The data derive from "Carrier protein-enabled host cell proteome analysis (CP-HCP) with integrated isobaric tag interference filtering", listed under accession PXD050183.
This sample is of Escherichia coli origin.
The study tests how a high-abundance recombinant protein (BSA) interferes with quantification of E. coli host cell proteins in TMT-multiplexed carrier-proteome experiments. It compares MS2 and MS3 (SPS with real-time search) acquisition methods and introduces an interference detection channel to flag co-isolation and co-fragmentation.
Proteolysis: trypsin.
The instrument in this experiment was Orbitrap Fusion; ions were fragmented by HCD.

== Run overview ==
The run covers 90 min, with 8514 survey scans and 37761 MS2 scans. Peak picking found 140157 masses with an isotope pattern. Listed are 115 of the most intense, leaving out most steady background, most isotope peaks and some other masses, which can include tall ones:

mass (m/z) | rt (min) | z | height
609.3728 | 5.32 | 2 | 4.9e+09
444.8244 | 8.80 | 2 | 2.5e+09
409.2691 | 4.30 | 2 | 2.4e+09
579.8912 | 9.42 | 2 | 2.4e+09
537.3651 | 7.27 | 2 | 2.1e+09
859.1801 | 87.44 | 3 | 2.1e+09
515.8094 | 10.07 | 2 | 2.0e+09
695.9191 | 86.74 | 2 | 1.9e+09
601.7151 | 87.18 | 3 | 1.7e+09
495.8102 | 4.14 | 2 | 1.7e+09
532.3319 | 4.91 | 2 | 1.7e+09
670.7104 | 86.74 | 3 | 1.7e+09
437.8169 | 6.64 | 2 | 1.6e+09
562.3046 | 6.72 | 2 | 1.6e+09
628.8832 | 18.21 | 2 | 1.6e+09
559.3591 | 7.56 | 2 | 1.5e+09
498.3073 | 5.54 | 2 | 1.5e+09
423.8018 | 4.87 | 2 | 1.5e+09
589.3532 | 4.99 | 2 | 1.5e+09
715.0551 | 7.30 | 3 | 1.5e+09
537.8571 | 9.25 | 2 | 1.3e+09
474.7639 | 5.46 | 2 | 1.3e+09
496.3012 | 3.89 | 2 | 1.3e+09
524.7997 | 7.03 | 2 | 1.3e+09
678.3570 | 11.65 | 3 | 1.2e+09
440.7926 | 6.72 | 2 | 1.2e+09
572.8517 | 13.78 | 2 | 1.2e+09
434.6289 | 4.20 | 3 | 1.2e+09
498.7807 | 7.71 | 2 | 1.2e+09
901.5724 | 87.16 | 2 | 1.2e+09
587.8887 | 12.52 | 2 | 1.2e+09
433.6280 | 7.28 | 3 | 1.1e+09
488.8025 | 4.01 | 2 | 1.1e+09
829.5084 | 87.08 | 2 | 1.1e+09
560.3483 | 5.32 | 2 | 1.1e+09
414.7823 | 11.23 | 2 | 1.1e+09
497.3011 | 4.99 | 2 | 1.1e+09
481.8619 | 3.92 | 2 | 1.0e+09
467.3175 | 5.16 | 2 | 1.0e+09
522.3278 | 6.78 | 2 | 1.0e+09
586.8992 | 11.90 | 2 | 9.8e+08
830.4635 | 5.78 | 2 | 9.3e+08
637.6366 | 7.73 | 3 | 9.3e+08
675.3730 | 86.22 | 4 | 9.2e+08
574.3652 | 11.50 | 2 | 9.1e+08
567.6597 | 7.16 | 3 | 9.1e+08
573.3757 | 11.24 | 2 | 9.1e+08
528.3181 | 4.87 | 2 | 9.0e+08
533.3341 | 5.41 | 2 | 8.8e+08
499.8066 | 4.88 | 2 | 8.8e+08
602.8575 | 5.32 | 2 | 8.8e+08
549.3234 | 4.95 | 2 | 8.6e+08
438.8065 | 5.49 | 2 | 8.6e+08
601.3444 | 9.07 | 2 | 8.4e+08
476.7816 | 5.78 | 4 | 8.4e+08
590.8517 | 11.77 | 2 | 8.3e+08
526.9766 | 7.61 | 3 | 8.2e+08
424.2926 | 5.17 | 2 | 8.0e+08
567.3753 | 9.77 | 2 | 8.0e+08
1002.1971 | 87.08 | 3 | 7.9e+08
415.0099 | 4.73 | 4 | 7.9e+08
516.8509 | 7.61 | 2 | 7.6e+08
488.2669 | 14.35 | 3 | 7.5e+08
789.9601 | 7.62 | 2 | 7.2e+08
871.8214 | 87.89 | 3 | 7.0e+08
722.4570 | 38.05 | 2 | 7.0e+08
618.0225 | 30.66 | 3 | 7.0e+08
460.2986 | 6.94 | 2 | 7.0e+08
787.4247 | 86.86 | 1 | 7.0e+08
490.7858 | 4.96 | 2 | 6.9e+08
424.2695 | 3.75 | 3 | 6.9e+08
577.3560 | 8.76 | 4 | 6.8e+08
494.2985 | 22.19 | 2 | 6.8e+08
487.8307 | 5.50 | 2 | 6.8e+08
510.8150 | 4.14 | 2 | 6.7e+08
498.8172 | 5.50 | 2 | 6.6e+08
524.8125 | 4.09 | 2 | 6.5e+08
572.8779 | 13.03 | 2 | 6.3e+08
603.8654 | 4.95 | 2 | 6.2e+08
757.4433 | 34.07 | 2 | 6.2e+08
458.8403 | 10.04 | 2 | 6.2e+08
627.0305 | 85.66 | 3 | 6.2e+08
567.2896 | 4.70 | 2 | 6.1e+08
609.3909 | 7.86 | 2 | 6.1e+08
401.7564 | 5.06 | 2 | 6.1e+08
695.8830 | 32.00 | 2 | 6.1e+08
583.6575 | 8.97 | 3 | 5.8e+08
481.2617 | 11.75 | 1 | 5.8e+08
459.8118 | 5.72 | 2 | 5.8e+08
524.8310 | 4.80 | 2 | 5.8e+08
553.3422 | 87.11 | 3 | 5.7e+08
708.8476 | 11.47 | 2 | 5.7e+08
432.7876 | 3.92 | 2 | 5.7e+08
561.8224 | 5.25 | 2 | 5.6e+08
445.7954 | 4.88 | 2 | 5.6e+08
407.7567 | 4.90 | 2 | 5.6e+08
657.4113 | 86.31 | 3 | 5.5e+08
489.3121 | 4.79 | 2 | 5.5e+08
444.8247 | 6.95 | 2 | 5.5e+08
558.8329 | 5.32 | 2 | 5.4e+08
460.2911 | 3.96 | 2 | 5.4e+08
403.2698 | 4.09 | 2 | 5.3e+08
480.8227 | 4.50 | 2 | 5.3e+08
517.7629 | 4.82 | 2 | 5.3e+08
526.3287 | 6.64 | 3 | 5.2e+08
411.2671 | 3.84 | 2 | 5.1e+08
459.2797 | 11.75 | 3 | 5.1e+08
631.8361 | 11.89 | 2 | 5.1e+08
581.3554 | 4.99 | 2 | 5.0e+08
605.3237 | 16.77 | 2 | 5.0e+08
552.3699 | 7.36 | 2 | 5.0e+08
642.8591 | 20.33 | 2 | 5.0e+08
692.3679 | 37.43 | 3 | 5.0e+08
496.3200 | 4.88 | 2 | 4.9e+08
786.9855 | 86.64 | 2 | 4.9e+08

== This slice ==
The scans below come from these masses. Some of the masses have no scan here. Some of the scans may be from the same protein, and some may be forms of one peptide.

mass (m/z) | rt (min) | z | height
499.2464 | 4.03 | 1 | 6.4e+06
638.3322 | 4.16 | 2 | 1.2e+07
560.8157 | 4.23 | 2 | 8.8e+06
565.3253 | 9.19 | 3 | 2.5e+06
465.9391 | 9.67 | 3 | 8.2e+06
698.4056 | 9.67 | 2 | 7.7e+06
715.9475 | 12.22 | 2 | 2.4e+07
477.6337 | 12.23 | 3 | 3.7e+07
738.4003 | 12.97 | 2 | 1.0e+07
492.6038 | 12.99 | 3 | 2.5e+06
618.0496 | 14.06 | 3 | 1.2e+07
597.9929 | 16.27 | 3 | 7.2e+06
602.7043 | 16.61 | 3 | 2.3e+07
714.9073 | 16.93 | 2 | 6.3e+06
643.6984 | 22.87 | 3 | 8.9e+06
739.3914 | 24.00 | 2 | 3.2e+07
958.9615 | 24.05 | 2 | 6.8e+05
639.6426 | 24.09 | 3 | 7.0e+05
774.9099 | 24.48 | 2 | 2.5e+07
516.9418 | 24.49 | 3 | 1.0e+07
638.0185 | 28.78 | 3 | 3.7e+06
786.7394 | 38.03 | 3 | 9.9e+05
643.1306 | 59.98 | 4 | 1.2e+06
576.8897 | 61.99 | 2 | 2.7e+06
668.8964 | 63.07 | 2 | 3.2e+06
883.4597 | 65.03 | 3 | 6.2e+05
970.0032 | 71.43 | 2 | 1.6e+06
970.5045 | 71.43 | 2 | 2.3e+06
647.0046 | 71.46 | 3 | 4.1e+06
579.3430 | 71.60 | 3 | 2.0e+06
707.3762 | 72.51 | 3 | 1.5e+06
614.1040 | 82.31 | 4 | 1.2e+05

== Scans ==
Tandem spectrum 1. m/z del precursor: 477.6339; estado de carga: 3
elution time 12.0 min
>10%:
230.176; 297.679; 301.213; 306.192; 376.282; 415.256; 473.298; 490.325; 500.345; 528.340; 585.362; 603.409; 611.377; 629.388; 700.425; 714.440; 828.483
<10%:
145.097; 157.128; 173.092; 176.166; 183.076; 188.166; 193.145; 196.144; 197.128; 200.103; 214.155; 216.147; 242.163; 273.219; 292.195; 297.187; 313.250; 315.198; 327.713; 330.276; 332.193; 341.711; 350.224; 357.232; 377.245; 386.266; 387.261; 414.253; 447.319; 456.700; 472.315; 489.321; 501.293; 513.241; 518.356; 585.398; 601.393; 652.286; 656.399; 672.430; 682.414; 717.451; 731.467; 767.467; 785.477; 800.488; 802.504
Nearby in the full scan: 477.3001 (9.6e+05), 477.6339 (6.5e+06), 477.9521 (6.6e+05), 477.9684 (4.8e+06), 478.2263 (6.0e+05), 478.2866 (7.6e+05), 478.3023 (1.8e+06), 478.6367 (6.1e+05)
Best candidate: (tmt)-ANLTAQINK(tmt)
Assignment confidence: 0.99
From: Small ribosomal subunit protein bS20 (rpsT, P0A7U9)
Ion assignments:
145.097 → TA-CO internal
173.092 → TA internal
200.103 → AQ internal
273.219 → a1
301.213 → b1
376.282 → y1
387.261 → a2
415.256 → b2
472.315 → y2-H2O
473.298 → y2-NH3
490.325 → y2
500.345 → a3
528.340 → b3
585.398 → y3-H2O
601.393 → a4
603.409 → y3
611.377 → b4-H2O
629.388 → b4
672.430 → a5
682.414 → b5-H2O
700.425 → b5
714.440 → y4-NH3
731.467 → y4
785.477 → y5-NH3
800.488 → a6
802.504 → y5
828.483 → b6

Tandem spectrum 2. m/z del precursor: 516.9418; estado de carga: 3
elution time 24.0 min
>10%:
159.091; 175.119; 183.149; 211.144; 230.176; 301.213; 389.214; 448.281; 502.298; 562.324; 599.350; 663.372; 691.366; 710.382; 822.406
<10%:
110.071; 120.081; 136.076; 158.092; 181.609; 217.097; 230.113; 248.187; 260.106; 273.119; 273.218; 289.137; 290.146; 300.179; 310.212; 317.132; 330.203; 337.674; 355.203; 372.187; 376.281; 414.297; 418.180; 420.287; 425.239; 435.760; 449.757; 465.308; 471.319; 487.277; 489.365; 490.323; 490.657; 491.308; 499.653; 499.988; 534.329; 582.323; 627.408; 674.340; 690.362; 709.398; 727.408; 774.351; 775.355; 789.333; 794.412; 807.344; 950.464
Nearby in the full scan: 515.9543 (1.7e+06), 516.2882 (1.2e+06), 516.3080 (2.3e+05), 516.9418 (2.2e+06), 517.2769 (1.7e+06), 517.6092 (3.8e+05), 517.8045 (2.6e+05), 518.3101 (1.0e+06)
Best candidate: (tmt)-AFNEMQPIVDR
Assignment confidence: 0.99
From: Small ribosomal subunit protein bS20 (rpsT, P0A7U9)
Ion assignments:
120.081 → Imm-F
158.092 → y1-NH3
175.119 → y1
183.149 → PI-CO internal
211.144 → PI internal
260.106 → MQ internal
273.119 → y2-NH3
290.146 → y2
300.179 → y5^2
310.212 → PIV internal
355.203 → y6-H2O^2
372.187 → y3-NH3
389.214 → y3
425.239 → PIVD internal
502.298 → y4
562.324 → b3
582.323 → y5-NH3
599.350 → y5
674.340 → b4-NH3
691.366 → b4
709.398 → y6-H2O
710.382 → y6-NH3
727.408 → y6
822.406 → b5
950.464 → b6

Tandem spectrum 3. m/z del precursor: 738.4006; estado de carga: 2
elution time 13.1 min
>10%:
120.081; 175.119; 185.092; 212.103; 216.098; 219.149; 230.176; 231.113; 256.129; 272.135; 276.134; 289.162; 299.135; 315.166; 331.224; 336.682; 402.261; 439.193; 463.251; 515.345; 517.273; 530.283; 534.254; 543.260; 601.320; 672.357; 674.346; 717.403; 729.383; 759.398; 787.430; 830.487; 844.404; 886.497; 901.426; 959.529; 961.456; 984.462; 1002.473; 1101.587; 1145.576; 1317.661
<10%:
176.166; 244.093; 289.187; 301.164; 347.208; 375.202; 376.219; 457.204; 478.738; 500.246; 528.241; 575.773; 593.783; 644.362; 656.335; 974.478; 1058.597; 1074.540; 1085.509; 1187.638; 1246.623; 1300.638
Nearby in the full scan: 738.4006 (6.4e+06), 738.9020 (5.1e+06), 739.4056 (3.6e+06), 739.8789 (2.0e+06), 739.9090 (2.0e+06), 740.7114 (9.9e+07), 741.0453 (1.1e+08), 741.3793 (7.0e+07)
Best candidate: (tmt)-TAISDLEVENR
Assignment confidence: 0.99
From: Valine--tRNA ligase (valS, P07118)
Ion assignments:
175.119 → y1
272.135 → y2-NH3
289.162 → y2
331.224 → b1
402.261 → b2
500.246 → y4-NH3
515.345 → b3
517.273 → y4
717.403 → b5
729.383 → parent-H2O^2
759.398 → y6
830.487 → b6
959.529 → b7
961.456 → y8
1058.597 → b8
1074.540 → y9
1145.576 → y10
1187.638 → b9

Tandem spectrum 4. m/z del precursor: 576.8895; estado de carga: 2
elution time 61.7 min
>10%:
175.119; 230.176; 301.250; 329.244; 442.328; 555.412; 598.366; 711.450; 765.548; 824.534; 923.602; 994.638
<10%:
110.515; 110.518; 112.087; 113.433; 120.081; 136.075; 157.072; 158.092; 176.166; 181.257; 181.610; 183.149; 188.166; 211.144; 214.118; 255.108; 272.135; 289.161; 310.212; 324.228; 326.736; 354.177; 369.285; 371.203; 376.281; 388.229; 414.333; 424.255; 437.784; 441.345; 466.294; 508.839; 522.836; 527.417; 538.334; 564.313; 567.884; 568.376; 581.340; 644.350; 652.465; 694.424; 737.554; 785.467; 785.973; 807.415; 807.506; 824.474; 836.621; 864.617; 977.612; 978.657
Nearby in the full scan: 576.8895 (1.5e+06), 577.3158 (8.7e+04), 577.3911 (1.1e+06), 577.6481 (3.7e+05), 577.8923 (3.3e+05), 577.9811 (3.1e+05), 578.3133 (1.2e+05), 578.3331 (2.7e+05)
Best candidate: (tmt)-VILPLVNR
Assignment confidence: 0.99
From: Valine--tRNA ligase (valS, P07118)
Ion assignments:
112.087 → Imm-R-NH3
158.092 → y1-NH3
175.119 → y1
183.149 → LP-CO internal
211.144 → LP internal
214.118 → VN internal
272.135 → y2-NH3
289.161 → y2
301.250 → a1
310.212 → PLV internal
324.228 → ILP internal
329.244 → b1
371.203 → y3-NH3
388.229 → y3
414.333 → a2
424.255 → PLVN internal
442.328 → b2
527.417 → a3
555.412 → b3
567.884 → parent-H2O^2
568.376 → parent-NH3^2
581.340 → y5-NH3
598.366 → y5
652.465 → b4
694.424 → y6-NH3
711.450 → y6
737.554 → a5
765.548 → b5
807.506 → y7-NH3
824.534 → y7
836.621 → a6
864.617 → b6
978.657 → b7

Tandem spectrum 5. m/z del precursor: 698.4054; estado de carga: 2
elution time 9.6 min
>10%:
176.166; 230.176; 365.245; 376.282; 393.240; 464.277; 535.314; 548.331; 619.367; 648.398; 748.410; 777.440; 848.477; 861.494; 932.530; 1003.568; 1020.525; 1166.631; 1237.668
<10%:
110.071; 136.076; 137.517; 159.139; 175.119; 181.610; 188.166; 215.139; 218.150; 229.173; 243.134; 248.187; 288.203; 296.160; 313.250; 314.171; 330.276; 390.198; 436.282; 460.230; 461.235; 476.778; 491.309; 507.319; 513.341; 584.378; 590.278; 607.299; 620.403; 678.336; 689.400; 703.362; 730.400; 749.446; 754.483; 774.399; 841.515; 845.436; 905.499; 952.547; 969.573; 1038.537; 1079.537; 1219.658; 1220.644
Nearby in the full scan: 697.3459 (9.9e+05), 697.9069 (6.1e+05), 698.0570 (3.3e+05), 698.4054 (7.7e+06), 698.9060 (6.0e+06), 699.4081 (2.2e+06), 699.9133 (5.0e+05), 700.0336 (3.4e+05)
Best candidate: (tmt)-YAAIEAGDK(tmt)
Assignment confidence: 0.99
From: Small ribosomal subunit protein bS20 (rpsT, P0A7U9)
Ion assignments:
136.076 → Imm-Y
215.139 → IE-CO internal
243.134 → IE internal
365.245 → a1
376.282 → y1
393.240 → b1
436.282 → a2
464.277 → b2
491.309 → y2
507.319 → a3
535.314 → b3
548.331 → y3
619.367 → y4
620.403 → a4
648.398 → b4
689.400 → parent-H2O^2
730.400 → y5-H2O
748.410 → y5
749.446 → a5
777.440 → b5
848.477 → b6
861.494 → y6
905.499 → b7
932.530 → y7
1003.568 → y8
1020.525 → b8

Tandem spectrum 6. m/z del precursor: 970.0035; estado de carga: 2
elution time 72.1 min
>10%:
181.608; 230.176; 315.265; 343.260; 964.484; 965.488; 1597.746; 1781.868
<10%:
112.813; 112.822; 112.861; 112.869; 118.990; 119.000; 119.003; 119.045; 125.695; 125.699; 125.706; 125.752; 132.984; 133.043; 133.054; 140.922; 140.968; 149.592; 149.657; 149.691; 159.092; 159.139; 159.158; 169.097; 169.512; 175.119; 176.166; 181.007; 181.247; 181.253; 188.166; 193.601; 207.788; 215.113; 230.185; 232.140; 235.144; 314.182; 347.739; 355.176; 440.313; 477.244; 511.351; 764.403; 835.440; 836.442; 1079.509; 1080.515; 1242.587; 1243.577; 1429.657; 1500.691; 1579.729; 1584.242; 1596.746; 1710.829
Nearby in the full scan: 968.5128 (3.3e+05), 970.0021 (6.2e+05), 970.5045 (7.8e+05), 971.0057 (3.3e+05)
Best candidate: (tmt)-IPAWYDEAGNVYVGR
Assignment confidence: 0.99
From: Valine--tRNA ligase (valS, P07118)
Ion assignments:
159.092 → Imm-W
175.119 → y1
215.113 → y2-NH3
232.140 → y2
314.182 → y3-NH3
355.176 → PAW internal
440.313 → b2
477.244 → y4-NH3
511.351 → b3
764.403 → y7
835.440 → y8
836.442 → y8 M+1
964.484 → y9
1079.509 → y10
1242.587 → y11
1579.729 → y14-NH3
1596.746 → y14

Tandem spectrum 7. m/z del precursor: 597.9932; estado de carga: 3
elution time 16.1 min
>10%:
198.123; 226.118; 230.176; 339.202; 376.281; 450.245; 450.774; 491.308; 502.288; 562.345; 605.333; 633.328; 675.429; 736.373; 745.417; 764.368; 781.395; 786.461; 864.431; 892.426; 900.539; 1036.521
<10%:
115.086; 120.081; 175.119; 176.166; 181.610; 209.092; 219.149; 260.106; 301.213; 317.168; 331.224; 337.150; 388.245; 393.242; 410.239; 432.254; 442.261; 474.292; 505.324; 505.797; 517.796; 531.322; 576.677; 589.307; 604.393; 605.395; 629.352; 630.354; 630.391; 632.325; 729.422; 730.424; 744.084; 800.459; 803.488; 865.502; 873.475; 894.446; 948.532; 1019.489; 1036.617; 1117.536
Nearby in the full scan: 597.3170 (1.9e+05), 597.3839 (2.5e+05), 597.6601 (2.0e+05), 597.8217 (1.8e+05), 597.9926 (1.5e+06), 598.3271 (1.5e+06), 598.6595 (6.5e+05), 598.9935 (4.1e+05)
Best candidate: (tmt)-TGNMMQPQLADK(tmt)
Assignment confidence: 0.99
From: Valine--tRNA ligase (valS, P07118)
Ion assignments:
198.123 → QP-CO internal
226.118 → QP internal
331.224 → b1
376.281 → y1
388.245 → b2
393.242 → y5-H2O^2
442.261 → y6-NH3^2
450.774 → y6^2
474.292 → a3
491.308 → y2
502.288 → b3
505.797 → y7-H2O^2
562.345 → y3
605.333 → a4
633.328 → b4
675.429 → y4
736.373 → a5
764.368 → b5
786.461 → y5-NH3
803.488 → y5
864.431 → a6
892.426 → b6
900.539 → y6
1117.536 → b8

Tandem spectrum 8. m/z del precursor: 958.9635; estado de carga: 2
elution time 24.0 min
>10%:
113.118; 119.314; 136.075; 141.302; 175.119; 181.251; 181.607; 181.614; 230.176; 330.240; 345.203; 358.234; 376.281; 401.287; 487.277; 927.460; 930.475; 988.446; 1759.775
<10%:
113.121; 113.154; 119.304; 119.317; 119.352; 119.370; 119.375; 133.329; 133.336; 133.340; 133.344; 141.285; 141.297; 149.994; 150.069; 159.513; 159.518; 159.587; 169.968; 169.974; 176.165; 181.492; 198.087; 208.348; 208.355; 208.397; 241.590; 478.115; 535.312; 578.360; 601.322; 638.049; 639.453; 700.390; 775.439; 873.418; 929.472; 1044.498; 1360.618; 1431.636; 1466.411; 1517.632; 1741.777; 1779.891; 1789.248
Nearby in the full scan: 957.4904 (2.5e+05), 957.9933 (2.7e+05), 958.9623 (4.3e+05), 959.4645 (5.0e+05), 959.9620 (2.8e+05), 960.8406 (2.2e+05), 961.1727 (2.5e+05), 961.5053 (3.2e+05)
Best candidate: (tmt)-QEAEADDYSYDLLR
Assignment confidence: 0.90
From: Metalloprotease LoiP (loiP, P25894)
Ion assignments:
136.075 → Imm-Y
175.119 → y1
330.240 → a1
358.234 → b1
401.287 → y3
487.277 → b2
873.418 → b6
929.472 → y7
988.446 → b7
1044.498 → y8

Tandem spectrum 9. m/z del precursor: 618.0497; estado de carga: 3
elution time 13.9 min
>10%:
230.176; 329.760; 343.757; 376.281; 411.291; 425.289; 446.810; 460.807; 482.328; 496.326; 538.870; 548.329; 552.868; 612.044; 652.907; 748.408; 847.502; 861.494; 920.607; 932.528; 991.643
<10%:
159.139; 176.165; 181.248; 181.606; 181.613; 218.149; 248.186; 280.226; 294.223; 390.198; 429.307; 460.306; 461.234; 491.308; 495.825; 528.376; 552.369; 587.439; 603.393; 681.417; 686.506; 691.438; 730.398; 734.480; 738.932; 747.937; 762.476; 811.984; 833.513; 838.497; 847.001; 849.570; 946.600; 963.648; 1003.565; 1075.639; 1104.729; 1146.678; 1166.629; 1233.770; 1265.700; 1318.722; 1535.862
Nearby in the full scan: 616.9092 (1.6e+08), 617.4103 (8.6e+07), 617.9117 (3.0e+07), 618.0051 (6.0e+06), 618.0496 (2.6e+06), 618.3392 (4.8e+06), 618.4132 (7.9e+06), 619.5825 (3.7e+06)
Against scan 5, this peptide measures about 456.33 Da heavier. The peaks in common include scan 5's y1, y2, y3, y5, y6, y7 and y8. Shifted by that mass: scan 5's b1 to 849.570 (b3 here), b2 to 920.607 (b4 here), b3 to 991.643 (b5 here), b4 to 1104.729 (b6 here), b5 to 1233.770 (b7 here).
Best candidate: (tmt)-K(tmt)VYAAIEAGDK(tmt)
Assignment confidence: 0.99
From: Small ribosomal subunit protein bS20 (rpsT, P0A7U9)
Ion assignments:
294.223 → b1^2
343.757 → b2^2
376.281 → y1
425.289 → b3^2
460.807 → b4^2
491.308 → y2
496.326 → b5^2
548.329 → y3
552.868 → b6^2
587.439 → b1
612.044 → parent-H2O^3
652.907 → b8^2
681.417 → b9^2
686.506 → b2
730.398 → y5-H2O
738.932 → b10^2
748.408 → y5
849.570 → b3
861.494 → y6
920.607 → b4
932.528 → y7
963.648 → a5
991.643 → b5
1003.565 → y8
1104.729 → b6
1166.629 → y9
1233.770 → b7
1265.700 → y10

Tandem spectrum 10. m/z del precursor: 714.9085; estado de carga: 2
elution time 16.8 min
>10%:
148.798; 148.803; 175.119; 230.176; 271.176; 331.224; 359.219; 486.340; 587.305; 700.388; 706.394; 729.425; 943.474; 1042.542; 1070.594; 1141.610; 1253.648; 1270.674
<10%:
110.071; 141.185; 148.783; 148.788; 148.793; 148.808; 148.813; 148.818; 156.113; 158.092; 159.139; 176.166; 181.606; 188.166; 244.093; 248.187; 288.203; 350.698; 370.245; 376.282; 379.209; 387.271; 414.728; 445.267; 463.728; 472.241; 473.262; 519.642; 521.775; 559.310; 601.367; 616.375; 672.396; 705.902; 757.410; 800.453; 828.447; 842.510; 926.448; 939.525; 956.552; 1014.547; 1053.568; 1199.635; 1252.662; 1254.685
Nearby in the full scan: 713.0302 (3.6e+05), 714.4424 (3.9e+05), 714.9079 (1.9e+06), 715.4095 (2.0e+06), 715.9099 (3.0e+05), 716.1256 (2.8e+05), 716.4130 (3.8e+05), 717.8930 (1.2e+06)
Best candidate: (tmt)-ENNLGADVVLR
Assignment confidence: 0.99
From: Valine--tRNA ligase (valS, P07118)
Ion assignments:
158.092 → y1-NH3
175.119 → y1
244.093 → GAD internal
271.176 → y2-NH3
288.203 → y2
331.224 → a1
359.219 → b1
370.245 → y3-NH3
387.271 → y3
445.267 → a2
473.262 → b2
486.340 → y4
559.310 → a3
587.305 → b3
601.367 → y5
672.396 → y6
700.388 → b4
705.902 → parent-H2O^2
706.394 → parent-NH3^2
729.425 → y7
757.410 → b5
828.447 → b6
842.510 → y8
926.448 → b7-NH3
939.525 → y9-NH3
943.474 → b7
956.552 → y9
1014.547 → a8
1042.542 → b8
1053.568 → y10-NH3
1070.594 → y10
1141.610 → b9
1254.685 → b10

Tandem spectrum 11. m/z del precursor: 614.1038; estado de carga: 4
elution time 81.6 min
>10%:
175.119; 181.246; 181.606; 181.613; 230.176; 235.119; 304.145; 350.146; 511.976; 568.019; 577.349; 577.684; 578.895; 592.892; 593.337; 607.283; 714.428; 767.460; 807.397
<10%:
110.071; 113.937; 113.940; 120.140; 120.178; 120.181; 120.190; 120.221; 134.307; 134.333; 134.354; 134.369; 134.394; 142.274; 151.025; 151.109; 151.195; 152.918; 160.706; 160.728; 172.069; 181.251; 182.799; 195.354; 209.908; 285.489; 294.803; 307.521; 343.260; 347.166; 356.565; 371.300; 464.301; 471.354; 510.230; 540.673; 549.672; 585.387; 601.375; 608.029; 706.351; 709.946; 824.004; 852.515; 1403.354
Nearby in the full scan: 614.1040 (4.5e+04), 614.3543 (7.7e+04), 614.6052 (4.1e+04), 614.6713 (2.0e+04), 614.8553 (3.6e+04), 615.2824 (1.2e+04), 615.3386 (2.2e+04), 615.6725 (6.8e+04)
Best candidate: (tmt)-LLEEIK(tmt)PHDLTVPYGDR
Assignment confidence: 0.99
From: Valine--tRNA ligase (valS, P07118)
Ion assignments:
110.071 → Imm-H
175.119 → y1
235.119 → PH internal
304.145 → y5^2
343.260 → b1
347.166 → y3
350.146 → PHD internal
471.354 → IK(tmt) internal
510.230 → y4
511.976 → b9^3
549.672 → b10^3
585.387 → b3
592.892 → b6^2
607.283 → y5
706.351 → y6
709.946 → b8^2
714.428 → b4
767.460 → b9^2
807.397 → y7
824.004 → b10^2

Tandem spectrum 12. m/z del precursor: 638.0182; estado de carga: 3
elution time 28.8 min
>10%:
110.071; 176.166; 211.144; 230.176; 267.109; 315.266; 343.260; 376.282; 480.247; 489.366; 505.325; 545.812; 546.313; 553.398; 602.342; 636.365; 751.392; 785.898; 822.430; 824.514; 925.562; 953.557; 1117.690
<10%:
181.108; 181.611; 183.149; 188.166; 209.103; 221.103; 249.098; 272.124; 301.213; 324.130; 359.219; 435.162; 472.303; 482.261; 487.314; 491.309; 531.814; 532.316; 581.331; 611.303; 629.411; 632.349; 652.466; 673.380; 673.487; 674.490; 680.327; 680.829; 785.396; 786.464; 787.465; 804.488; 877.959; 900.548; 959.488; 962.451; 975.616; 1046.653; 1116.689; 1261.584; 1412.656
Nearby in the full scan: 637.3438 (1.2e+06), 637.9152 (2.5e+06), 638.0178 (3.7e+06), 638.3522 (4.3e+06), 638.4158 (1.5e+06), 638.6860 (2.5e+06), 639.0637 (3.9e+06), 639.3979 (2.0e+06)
Best candidate: (tmt)-IPIVGDEHADMEK(tmt)
Assignment confidence: 0.99
From: Valine--tRNA ligase (valS, P07118)
Ion assignments:
110.071 → Imm-H
181.108 → HA-CO internal
183.149 → PI-CO internal
209.103 → HA internal
211.144 → PI internal
249.098 → EH-H2O internal
267.109 → EH internal
272.124 → VGD internal
315.266 → a1
324.130 → HAD internal
343.260 → b1
376.282 → y1
480.247 → y6^2
482.261 → PIVGD internal
487.314 → y2-H2O
505.325 → y2
545.812 → b8^2
546.313 → b8^2 M+1
553.398 → b3
581.331 → b9^2
632.349 → parent-NH3^3
636.365 → y3
652.466 → b4
680.327 → y10^2
680.829 → y10^2 M+1
751.392 → y4
785.396 → y12^2
822.430 → y5
824.514 → b6
925.562 → a7
953.557 → b7
959.488 → y6

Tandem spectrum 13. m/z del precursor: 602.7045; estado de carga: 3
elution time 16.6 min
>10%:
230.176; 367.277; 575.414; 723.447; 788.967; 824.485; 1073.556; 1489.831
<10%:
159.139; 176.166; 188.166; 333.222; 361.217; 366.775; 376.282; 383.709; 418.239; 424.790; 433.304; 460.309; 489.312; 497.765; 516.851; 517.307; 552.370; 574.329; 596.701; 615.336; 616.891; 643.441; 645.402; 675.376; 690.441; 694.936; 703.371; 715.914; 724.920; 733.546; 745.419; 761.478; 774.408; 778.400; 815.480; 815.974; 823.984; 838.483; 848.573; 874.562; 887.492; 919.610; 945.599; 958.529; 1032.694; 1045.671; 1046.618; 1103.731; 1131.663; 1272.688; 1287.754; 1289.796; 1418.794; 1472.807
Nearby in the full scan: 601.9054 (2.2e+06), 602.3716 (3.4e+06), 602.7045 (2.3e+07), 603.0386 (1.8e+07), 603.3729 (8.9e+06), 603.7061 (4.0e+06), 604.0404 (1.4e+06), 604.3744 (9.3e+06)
Best candidate: no reliable match

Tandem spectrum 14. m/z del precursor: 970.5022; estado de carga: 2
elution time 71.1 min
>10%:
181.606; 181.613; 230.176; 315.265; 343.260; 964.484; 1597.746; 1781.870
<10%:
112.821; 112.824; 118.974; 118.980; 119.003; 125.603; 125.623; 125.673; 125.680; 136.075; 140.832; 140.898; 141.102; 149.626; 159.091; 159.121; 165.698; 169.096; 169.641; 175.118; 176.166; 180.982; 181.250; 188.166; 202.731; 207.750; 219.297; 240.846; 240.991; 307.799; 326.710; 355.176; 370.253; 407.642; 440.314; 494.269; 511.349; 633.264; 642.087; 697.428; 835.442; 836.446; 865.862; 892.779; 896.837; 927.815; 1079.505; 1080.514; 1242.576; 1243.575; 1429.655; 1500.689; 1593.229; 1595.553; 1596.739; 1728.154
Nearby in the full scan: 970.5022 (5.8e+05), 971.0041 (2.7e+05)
Best candidate: unassigned

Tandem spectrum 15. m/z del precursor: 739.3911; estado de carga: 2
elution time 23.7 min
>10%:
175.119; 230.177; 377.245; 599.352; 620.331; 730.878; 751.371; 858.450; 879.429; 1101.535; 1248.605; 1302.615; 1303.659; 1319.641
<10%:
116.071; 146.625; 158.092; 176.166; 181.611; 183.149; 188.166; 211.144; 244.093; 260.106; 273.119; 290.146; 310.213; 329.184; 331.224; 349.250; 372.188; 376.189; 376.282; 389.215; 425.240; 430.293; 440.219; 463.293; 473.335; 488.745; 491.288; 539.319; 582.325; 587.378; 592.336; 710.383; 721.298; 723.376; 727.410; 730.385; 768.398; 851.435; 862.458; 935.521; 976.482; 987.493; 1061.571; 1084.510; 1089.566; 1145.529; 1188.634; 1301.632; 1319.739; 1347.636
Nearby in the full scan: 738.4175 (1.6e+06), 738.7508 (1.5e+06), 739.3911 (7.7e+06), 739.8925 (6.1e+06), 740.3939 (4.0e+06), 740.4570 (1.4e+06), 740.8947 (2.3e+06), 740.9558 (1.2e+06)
Relative to scan 2, this peptide measures about 71.04 Da lighter. The peaks in common include that scan's y1, y2, y3, y5 and y6. Shifted by that mass: scan 2's b3 to 491.288 (b2 here), b4 to 620.331 (b3 here), b5 to 751.371 (b4 here), b6 to 879.429 (b5 here).
Best candidate: (tmt)-FNEMQPIVDR
Assignment confidence: 0.99
From: Small ribosomal subunit protein bS20 (rpsT, P0A7U9)
Ion assignments:
158.092 → y1-NH3
175.119 → y1
183.149 → PI-CO internal
211.144 → PI internal
244.093 → NE internal
260.106 → MQ internal
273.119 → y2-NH3
290.146 → y2
310.213 → PIV internal
349.250 → a1
372.188 → y3-NH3
377.245 → b1
389.215 → y3
425.240 → PIVD internal
463.293 → a2
491.288 → b2
582.325 → y5-NH3
592.336 → a3
599.352 → y5
620.331 → b3
710.383 → y6-NH3
723.376 → a4
727.410 → y6
730.385 → parent-H2O^2
730.878 → parent-NH3^2
751.371 → b4
851.435 → a5
858.450 → y7
879.429 → b5
976.482 → b6
987.493 → y8
1061.571 → a7
1084.510 → y9-NH3
1089.566 → b7
1101.535 → y9
1188.634 → b8
1303.659 → b9

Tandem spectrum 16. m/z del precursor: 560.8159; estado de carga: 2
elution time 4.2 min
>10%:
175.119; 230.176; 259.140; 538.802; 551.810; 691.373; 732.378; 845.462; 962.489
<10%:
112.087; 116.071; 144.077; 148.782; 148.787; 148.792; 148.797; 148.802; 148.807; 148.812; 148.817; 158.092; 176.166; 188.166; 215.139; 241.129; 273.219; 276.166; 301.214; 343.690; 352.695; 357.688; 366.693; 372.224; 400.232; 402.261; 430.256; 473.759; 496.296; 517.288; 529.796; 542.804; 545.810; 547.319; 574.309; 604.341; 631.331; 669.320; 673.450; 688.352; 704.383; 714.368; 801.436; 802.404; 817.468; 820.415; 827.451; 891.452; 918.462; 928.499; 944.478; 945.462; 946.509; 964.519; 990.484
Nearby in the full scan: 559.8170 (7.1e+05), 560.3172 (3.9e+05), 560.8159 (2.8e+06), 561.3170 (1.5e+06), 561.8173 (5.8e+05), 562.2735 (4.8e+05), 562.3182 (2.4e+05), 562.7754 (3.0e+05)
Best candidate: (tmt)-AESGGTITR
Assignment confidence: 0.99
From: Valine--tRNA ligase (valS, P07118)
Ion assignments:
112.087 → Imm-R-NH3
158.092 → y1-NH3
175.119 → y1
215.139 → TI internal
259.140 → y2-NH3
273.219 → a1
276.166 → y2
301.214 → b1
372.224 → y3-NH3
402.261 → a2
430.256 → b2
517.288 → b3
547.319 → y5
551.810 → parent-H2O^2
574.309 → b4
604.341 → y6
631.331 → b5
691.373 → y7
704.383 → a6
714.368 → b6-H2O
732.378 → b6
802.404 → y8-H2O
817.468 → a7
820.415 → y8
827.451 → b7-H2O
845.462 → b7
928.499 → b8-H2O
946.509 → b8

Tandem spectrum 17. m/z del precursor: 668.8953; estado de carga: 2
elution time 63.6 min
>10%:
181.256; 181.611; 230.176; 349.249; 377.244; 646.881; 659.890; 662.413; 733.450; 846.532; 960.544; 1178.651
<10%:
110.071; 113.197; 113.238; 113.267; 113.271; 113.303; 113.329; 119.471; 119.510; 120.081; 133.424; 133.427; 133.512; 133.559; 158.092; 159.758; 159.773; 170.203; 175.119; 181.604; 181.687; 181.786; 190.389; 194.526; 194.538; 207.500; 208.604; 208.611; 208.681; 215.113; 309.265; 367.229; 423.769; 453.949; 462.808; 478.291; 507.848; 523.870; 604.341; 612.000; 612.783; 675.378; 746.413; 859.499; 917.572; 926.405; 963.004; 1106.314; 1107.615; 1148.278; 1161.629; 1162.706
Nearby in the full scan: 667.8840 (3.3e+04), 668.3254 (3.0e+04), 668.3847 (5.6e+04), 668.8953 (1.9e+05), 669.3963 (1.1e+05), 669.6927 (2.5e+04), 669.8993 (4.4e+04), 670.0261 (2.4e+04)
Best candidate: (tmt)-FTLAALASTGR
Assignment confidence: 0.99
From: Valine--tRNA ligase (valS, P07118)
Ion assignments:
120.081 → Imm-F
158.092 → y1-NH3
175.119 → y1
215.113 → y2-NH3
349.249 → a1
377.244 → b1
478.291 → b2
604.341 → y6
659.890 → parent-H2O^2
662.413 → b4
675.378 → y7
733.450 → b5
746.413 → y8
846.532 → b6
859.499 → y9
917.572 → b7
960.544 → y10

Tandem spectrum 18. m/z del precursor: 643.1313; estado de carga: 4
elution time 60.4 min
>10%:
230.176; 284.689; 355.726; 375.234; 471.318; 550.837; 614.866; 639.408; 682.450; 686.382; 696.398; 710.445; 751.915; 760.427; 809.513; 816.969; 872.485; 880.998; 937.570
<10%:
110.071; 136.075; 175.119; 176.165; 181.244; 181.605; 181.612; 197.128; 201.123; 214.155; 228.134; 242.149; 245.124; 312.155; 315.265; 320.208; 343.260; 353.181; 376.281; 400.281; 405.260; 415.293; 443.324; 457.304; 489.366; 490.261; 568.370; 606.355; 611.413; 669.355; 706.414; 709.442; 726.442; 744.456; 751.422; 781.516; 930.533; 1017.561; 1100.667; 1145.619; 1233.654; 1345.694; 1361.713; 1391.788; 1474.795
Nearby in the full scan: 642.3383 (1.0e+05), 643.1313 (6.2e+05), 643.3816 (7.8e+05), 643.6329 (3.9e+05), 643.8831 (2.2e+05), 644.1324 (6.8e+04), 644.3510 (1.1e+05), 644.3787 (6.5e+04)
Best candidate: (tmt)-IGAPAAVQIQYQGK(tmt)PVDLSR
Assignment confidence: 0.99
From: Cytoskeleton protein RodZ (rodZ, Q7ABM8)
Ion assignments:
136.075 → Imm-Y
175.119 → y1
197.128 → PV internal
201.123 → LS internal
214.155 → QI-CO internal
228.134 → VQ internal
242.149 → QI internal
245.124 → y2-NH3
312.155 → PVD internal
315.265 → a1
343.260 → b1
375.234 → y3
400.281 → b2
443.324 → a3
471.318 → b3
490.261 → y4
550.837 → y8^2
568.370 → b4
606.355 → y9-NH3^2
611.413 → a5
614.866 → y9^2
639.408 → b5
669.355 → y6-NH3
682.450 → a6
686.382 → y6
696.398 → y10^2
706.414 → YQGK(tmt) internal
710.445 → b6
751.422 → y11-H2O^2
751.915 → y11-NH3^2
760.427 → y11^2
781.516 → a7
809.513 → b7
816.969 → y12^2
872.485 → y13-NH3^2
880.998 → y13^2
930.533 → y14^2
937.570 → b8
1100.667 → y8
1391.788 → y10

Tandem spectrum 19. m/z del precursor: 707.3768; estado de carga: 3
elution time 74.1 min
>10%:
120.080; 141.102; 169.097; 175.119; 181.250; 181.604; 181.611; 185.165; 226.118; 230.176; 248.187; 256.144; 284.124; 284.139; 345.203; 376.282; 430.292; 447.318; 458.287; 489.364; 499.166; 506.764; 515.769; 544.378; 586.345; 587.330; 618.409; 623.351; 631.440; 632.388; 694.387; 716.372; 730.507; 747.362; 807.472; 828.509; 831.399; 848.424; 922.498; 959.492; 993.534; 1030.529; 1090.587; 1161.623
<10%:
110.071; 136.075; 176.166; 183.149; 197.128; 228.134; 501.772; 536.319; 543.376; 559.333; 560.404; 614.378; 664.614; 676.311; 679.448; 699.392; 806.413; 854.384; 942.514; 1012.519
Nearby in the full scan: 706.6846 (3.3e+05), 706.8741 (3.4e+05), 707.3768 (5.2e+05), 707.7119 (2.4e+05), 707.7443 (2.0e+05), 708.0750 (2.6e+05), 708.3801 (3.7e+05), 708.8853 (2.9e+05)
Best candidate: DIEEDK(tmt)APADLASTFLR
Assignment confidence: 0.99
From: Cytoskeleton protein RodZ (rodZ, Q7ABM8)
Ion assignments:
120.080 → Imm-F
175.119 → y1
284.124 → PAD internal
506.764 → b7-H2O^2
515.769 → b7^2
536.319 → y4
623.351 → y5
694.387 → y6
807.472 → y7
922.498 → y8
959.492 → b6
993.534 → y9
1012.519 → b7-H2O
1030.529 → b7
1090.587 → y10
1161.623 → y11

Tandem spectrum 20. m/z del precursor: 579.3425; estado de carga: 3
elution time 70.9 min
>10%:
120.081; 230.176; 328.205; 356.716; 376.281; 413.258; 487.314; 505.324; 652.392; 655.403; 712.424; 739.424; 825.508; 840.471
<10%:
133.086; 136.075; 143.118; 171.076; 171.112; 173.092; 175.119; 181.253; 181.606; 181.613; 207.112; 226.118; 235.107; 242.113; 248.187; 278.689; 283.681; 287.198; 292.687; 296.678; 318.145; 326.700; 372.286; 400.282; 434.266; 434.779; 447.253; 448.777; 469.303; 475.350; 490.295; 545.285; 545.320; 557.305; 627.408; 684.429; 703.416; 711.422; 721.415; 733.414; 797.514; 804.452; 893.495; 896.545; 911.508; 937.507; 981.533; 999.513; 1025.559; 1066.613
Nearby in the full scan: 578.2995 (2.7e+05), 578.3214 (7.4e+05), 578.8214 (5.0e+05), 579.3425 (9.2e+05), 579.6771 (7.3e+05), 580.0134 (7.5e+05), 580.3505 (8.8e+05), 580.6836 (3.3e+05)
Best candidate: (tmt)-GISPAGLATSFEK(tmt)
Assignment confidence: 0.99
From: Metalloprotease LoiP (loiP, P25894)
Ion assignments:
120.081 → Imm-F
143.118 → GL-CO internal
171.112 → GL internal
173.092 → AT internal
207.112 → SF-CO internal
226.118 → PAG internal
235.107 → SF internal
287.198 → b1
326.700 → y3^2
372.286 → a2
376.281 → y1
400.282 → b2
447.253 → y6-H2O^2
469.303 → b3-H2O
487.314 → b3
505.324 → y2
627.408 → a5
652.392 → y3
655.403 → b5
684.429 → a6
712.424 → b6
721.415 → y4-H2O
739.424 → y4
797.514 → a7
825.508 → b7
840.471 → y5
893.495 → y6-H2O
896.545 → b8
911.508 → y6
1066.613 → b10-H2O

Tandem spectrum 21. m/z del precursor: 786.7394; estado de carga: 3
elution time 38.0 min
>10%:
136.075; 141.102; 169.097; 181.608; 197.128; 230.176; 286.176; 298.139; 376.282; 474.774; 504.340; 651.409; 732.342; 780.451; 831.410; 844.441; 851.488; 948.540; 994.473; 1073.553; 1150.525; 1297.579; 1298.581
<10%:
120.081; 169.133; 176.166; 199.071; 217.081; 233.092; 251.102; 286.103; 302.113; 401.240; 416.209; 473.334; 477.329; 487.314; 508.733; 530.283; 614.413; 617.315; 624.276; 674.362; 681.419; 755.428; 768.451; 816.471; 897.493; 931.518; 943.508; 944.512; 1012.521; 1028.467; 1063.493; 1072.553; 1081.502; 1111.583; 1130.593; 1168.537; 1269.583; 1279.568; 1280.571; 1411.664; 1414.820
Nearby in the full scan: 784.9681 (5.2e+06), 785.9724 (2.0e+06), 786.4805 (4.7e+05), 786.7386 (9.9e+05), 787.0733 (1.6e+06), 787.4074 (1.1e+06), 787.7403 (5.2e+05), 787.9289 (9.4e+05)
Best candidate: (tmt)-GNESDVYSSEIPAEFQK(tmt)
Assignment confidence: 0.99
From: Valine--tRNA ligase (valS, P07118)
Ion assignments:
120.081 → Imm-F
136.075 → Imm-Y
141.102 → PA-CO internal
169.097 → PA internal
199.071 → ES-H2O internal
217.081 → ES internal
233.092 → YS-H2O internal
251.102 → YS internal
298.139 → PAE internal
376.282 → y1
401.240 → b2
474.774 → y6^2
487.314 → y2-NH3
504.340 → y2
530.283 → b3
617.315 → b4
651.409 → y3
674.362 → y10-NH3^2
732.342 → b5
780.451 → y4
831.410 → b6
851.488 → y5
931.518 → y6-NH3
948.540 → y6
994.473 → b7
1063.493 → b8-H2O
1081.502 → b8
1150.525 → b9-H2O
1168.537 → b9
1269.583 → a10
1279.568 → b10-H2O
1280.571 → b10-NH3
1297.579 → b10
1298.581 → b10 M+1

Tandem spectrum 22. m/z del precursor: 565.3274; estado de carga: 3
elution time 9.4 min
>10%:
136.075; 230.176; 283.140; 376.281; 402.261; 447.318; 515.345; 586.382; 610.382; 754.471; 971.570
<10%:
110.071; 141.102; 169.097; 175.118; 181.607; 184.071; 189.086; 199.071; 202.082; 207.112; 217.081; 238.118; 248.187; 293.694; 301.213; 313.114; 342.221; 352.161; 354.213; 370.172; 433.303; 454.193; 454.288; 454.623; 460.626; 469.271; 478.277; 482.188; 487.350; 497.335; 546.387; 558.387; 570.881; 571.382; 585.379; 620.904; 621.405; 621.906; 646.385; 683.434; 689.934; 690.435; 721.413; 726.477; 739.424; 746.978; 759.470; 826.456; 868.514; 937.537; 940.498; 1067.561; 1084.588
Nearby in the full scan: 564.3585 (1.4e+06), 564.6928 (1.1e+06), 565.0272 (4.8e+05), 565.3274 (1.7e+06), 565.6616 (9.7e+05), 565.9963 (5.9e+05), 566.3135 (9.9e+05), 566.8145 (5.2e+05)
Best candidate: (tmt)-ATIAPANSEYAK(tmt)
Assignment confidence: 0.99
From: Metalloprotease LoiP (loiP, P25894)
Ion assignments:
136.075 → Imm-Y
141.102 → AP-CO internal
169.097 → AP internal
301.213 → b1
376.281 → y1
402.261 → b2
447.318 → y2
487.350 → a3
497.335 → b3-H2O
515.345 → b3
558.387 → a4
586.382 → b4
610.382 → y3
683.434 → b5
721.413 → y4-H2O
726.477 → a6
739.424 → y4
754.471 → b6
826.456 → y5
868.514 → b7
937.537 → b8-H2O
940.498 → y6
1067.561 → b9-NH3
1084.588 → b9

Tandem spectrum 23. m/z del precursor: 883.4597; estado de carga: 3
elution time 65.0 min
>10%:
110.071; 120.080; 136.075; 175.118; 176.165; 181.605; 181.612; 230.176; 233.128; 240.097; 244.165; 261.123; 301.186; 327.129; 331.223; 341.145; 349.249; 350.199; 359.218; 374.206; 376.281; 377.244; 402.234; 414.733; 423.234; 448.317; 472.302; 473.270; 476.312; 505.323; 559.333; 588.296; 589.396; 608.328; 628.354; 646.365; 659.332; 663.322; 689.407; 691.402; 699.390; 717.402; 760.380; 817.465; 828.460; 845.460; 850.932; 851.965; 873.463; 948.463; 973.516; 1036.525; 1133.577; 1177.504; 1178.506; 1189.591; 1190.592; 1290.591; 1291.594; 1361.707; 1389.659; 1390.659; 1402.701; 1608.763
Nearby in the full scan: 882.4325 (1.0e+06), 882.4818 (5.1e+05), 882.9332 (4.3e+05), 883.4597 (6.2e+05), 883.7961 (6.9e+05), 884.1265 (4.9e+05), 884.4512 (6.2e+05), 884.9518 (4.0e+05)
Best candidate: (tmt)-TYNPQDIEQPLYEHWEK(tmt)
Assignment confidence: 0.99
From: Valine--tRNA ligase (valS, P07118)
Ion assignments:
110.071 → Imm-H
136.075 → Imm-Y
331.223 → b1
376.281 → y1
414.733 → y4^2
505.323 → y2
608.328 → b3
691.402 → y3
828.460 → y4
948.463 → b6
1190.592 → b8

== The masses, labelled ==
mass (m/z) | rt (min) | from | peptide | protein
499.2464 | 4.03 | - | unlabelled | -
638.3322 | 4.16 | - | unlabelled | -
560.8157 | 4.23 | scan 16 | (tmt)-AESGGTITR | valS
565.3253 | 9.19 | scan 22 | (tmt)-ATIAPANSEYAK(tmt) | loiP
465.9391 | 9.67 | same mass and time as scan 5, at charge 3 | (tmt)-YAAIEAGDK(tmt) | rpsT
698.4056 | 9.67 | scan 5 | (tmt)-YAAIEAGDK(tmt) | rpsT
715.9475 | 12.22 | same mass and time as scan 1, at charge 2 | (tmt)-ANLTAQINK(tmt) | rpsT
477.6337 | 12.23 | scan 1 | (tmt)-ANLTAQINK(tmt) | rpsT
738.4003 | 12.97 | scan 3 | (tmt)-TAISDLEVENR | valS
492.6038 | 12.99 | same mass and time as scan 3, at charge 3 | (tmt)-TAISDLEVENR | valS
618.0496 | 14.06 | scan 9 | (tmt)-K(tmt)VYAAIEAGDK(tmt) | rpsT
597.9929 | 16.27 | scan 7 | (tmt)-TGNMMQPQLADK(tmt) | valS
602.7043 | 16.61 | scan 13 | unlabelled | -
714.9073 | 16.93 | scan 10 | (tmt)-ENNLGADVVLR | valS
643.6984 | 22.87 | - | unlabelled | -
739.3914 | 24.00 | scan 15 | (tmt)-FNEMQPIVDR | rpsT
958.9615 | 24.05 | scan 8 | (tmt)-QEAEADDYSYDLLR | loiP
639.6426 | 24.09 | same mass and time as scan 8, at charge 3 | (tmt)-QEAEADDYSYDLLR | loiP
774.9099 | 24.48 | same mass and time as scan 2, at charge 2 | (tmt)-AFNEMQPIVDR | rpsT
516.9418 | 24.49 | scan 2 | (tmt)-AFNEMQPIVDR | rpsT
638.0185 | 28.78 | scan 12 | (tmt)-IPIVGDEHADMEK(tmt) | valS
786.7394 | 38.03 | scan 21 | (tmt)-GNESDVYSSEIPAEFQK(tmt) | valS
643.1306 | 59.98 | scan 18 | (tmt)-IGAPAAVQIQYQGK(tmt)PVDLSR | rodZ
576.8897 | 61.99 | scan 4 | (tmt)-VILPLVNR | valS
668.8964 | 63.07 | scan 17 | (tmt)-FTLAALASTGR | valS
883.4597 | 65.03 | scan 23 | (tmt)-TYNPQDIEQPLYEHWEK(tmt) | valS
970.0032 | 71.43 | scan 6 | (tmt)-IPAWYDEAGNVYVGR | valS
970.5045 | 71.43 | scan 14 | unlabelled | -
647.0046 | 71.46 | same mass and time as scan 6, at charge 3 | (tmt)-IPAWYDEAGNVYVGR | valS
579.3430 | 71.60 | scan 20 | (tmt)-GISPAGLATSFEK(tmt) | loiP
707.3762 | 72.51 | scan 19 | DIEEDK(tmt)APADLASTFLR | rodZ
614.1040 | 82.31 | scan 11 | (tmt)-LLEEIK(tmt)PHDLTVPYGDR | valS

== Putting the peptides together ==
- Scans 1, 2, 5, 9 and 15: 5 peptides of Small ribosomal subunit protein bS20 (rpsT, P0A7U9). These scans cover residues 34-44, 50-60 and 77-85 of its 87 residues.
- Scans 3, 4, 6, 7, 10, 11, 12, 16, 17, 21 and 23: 11 peptides of Valine--tRNA ligase (valS, P07118). These scans cover residues 4-20, 119-127, 181-191, 250-257, 259-271, 318-334, 353-369, 435-449, 457-467, 582-593 and 616-626 of its 951 residues.
- Scans 8, 20 and 22: 3 peptides of Metalloprotease LoiP (loiP, P25894). These scans cover residues 60-71, 188-201 and 204-216 of its 252 residues.
- Scans 18 and 19: 2 peptides of Cytoskeleton protein RodZ (rodZ, Q7ABM8). These scans cover residues 46-62 and 298-317 of its 337 residues.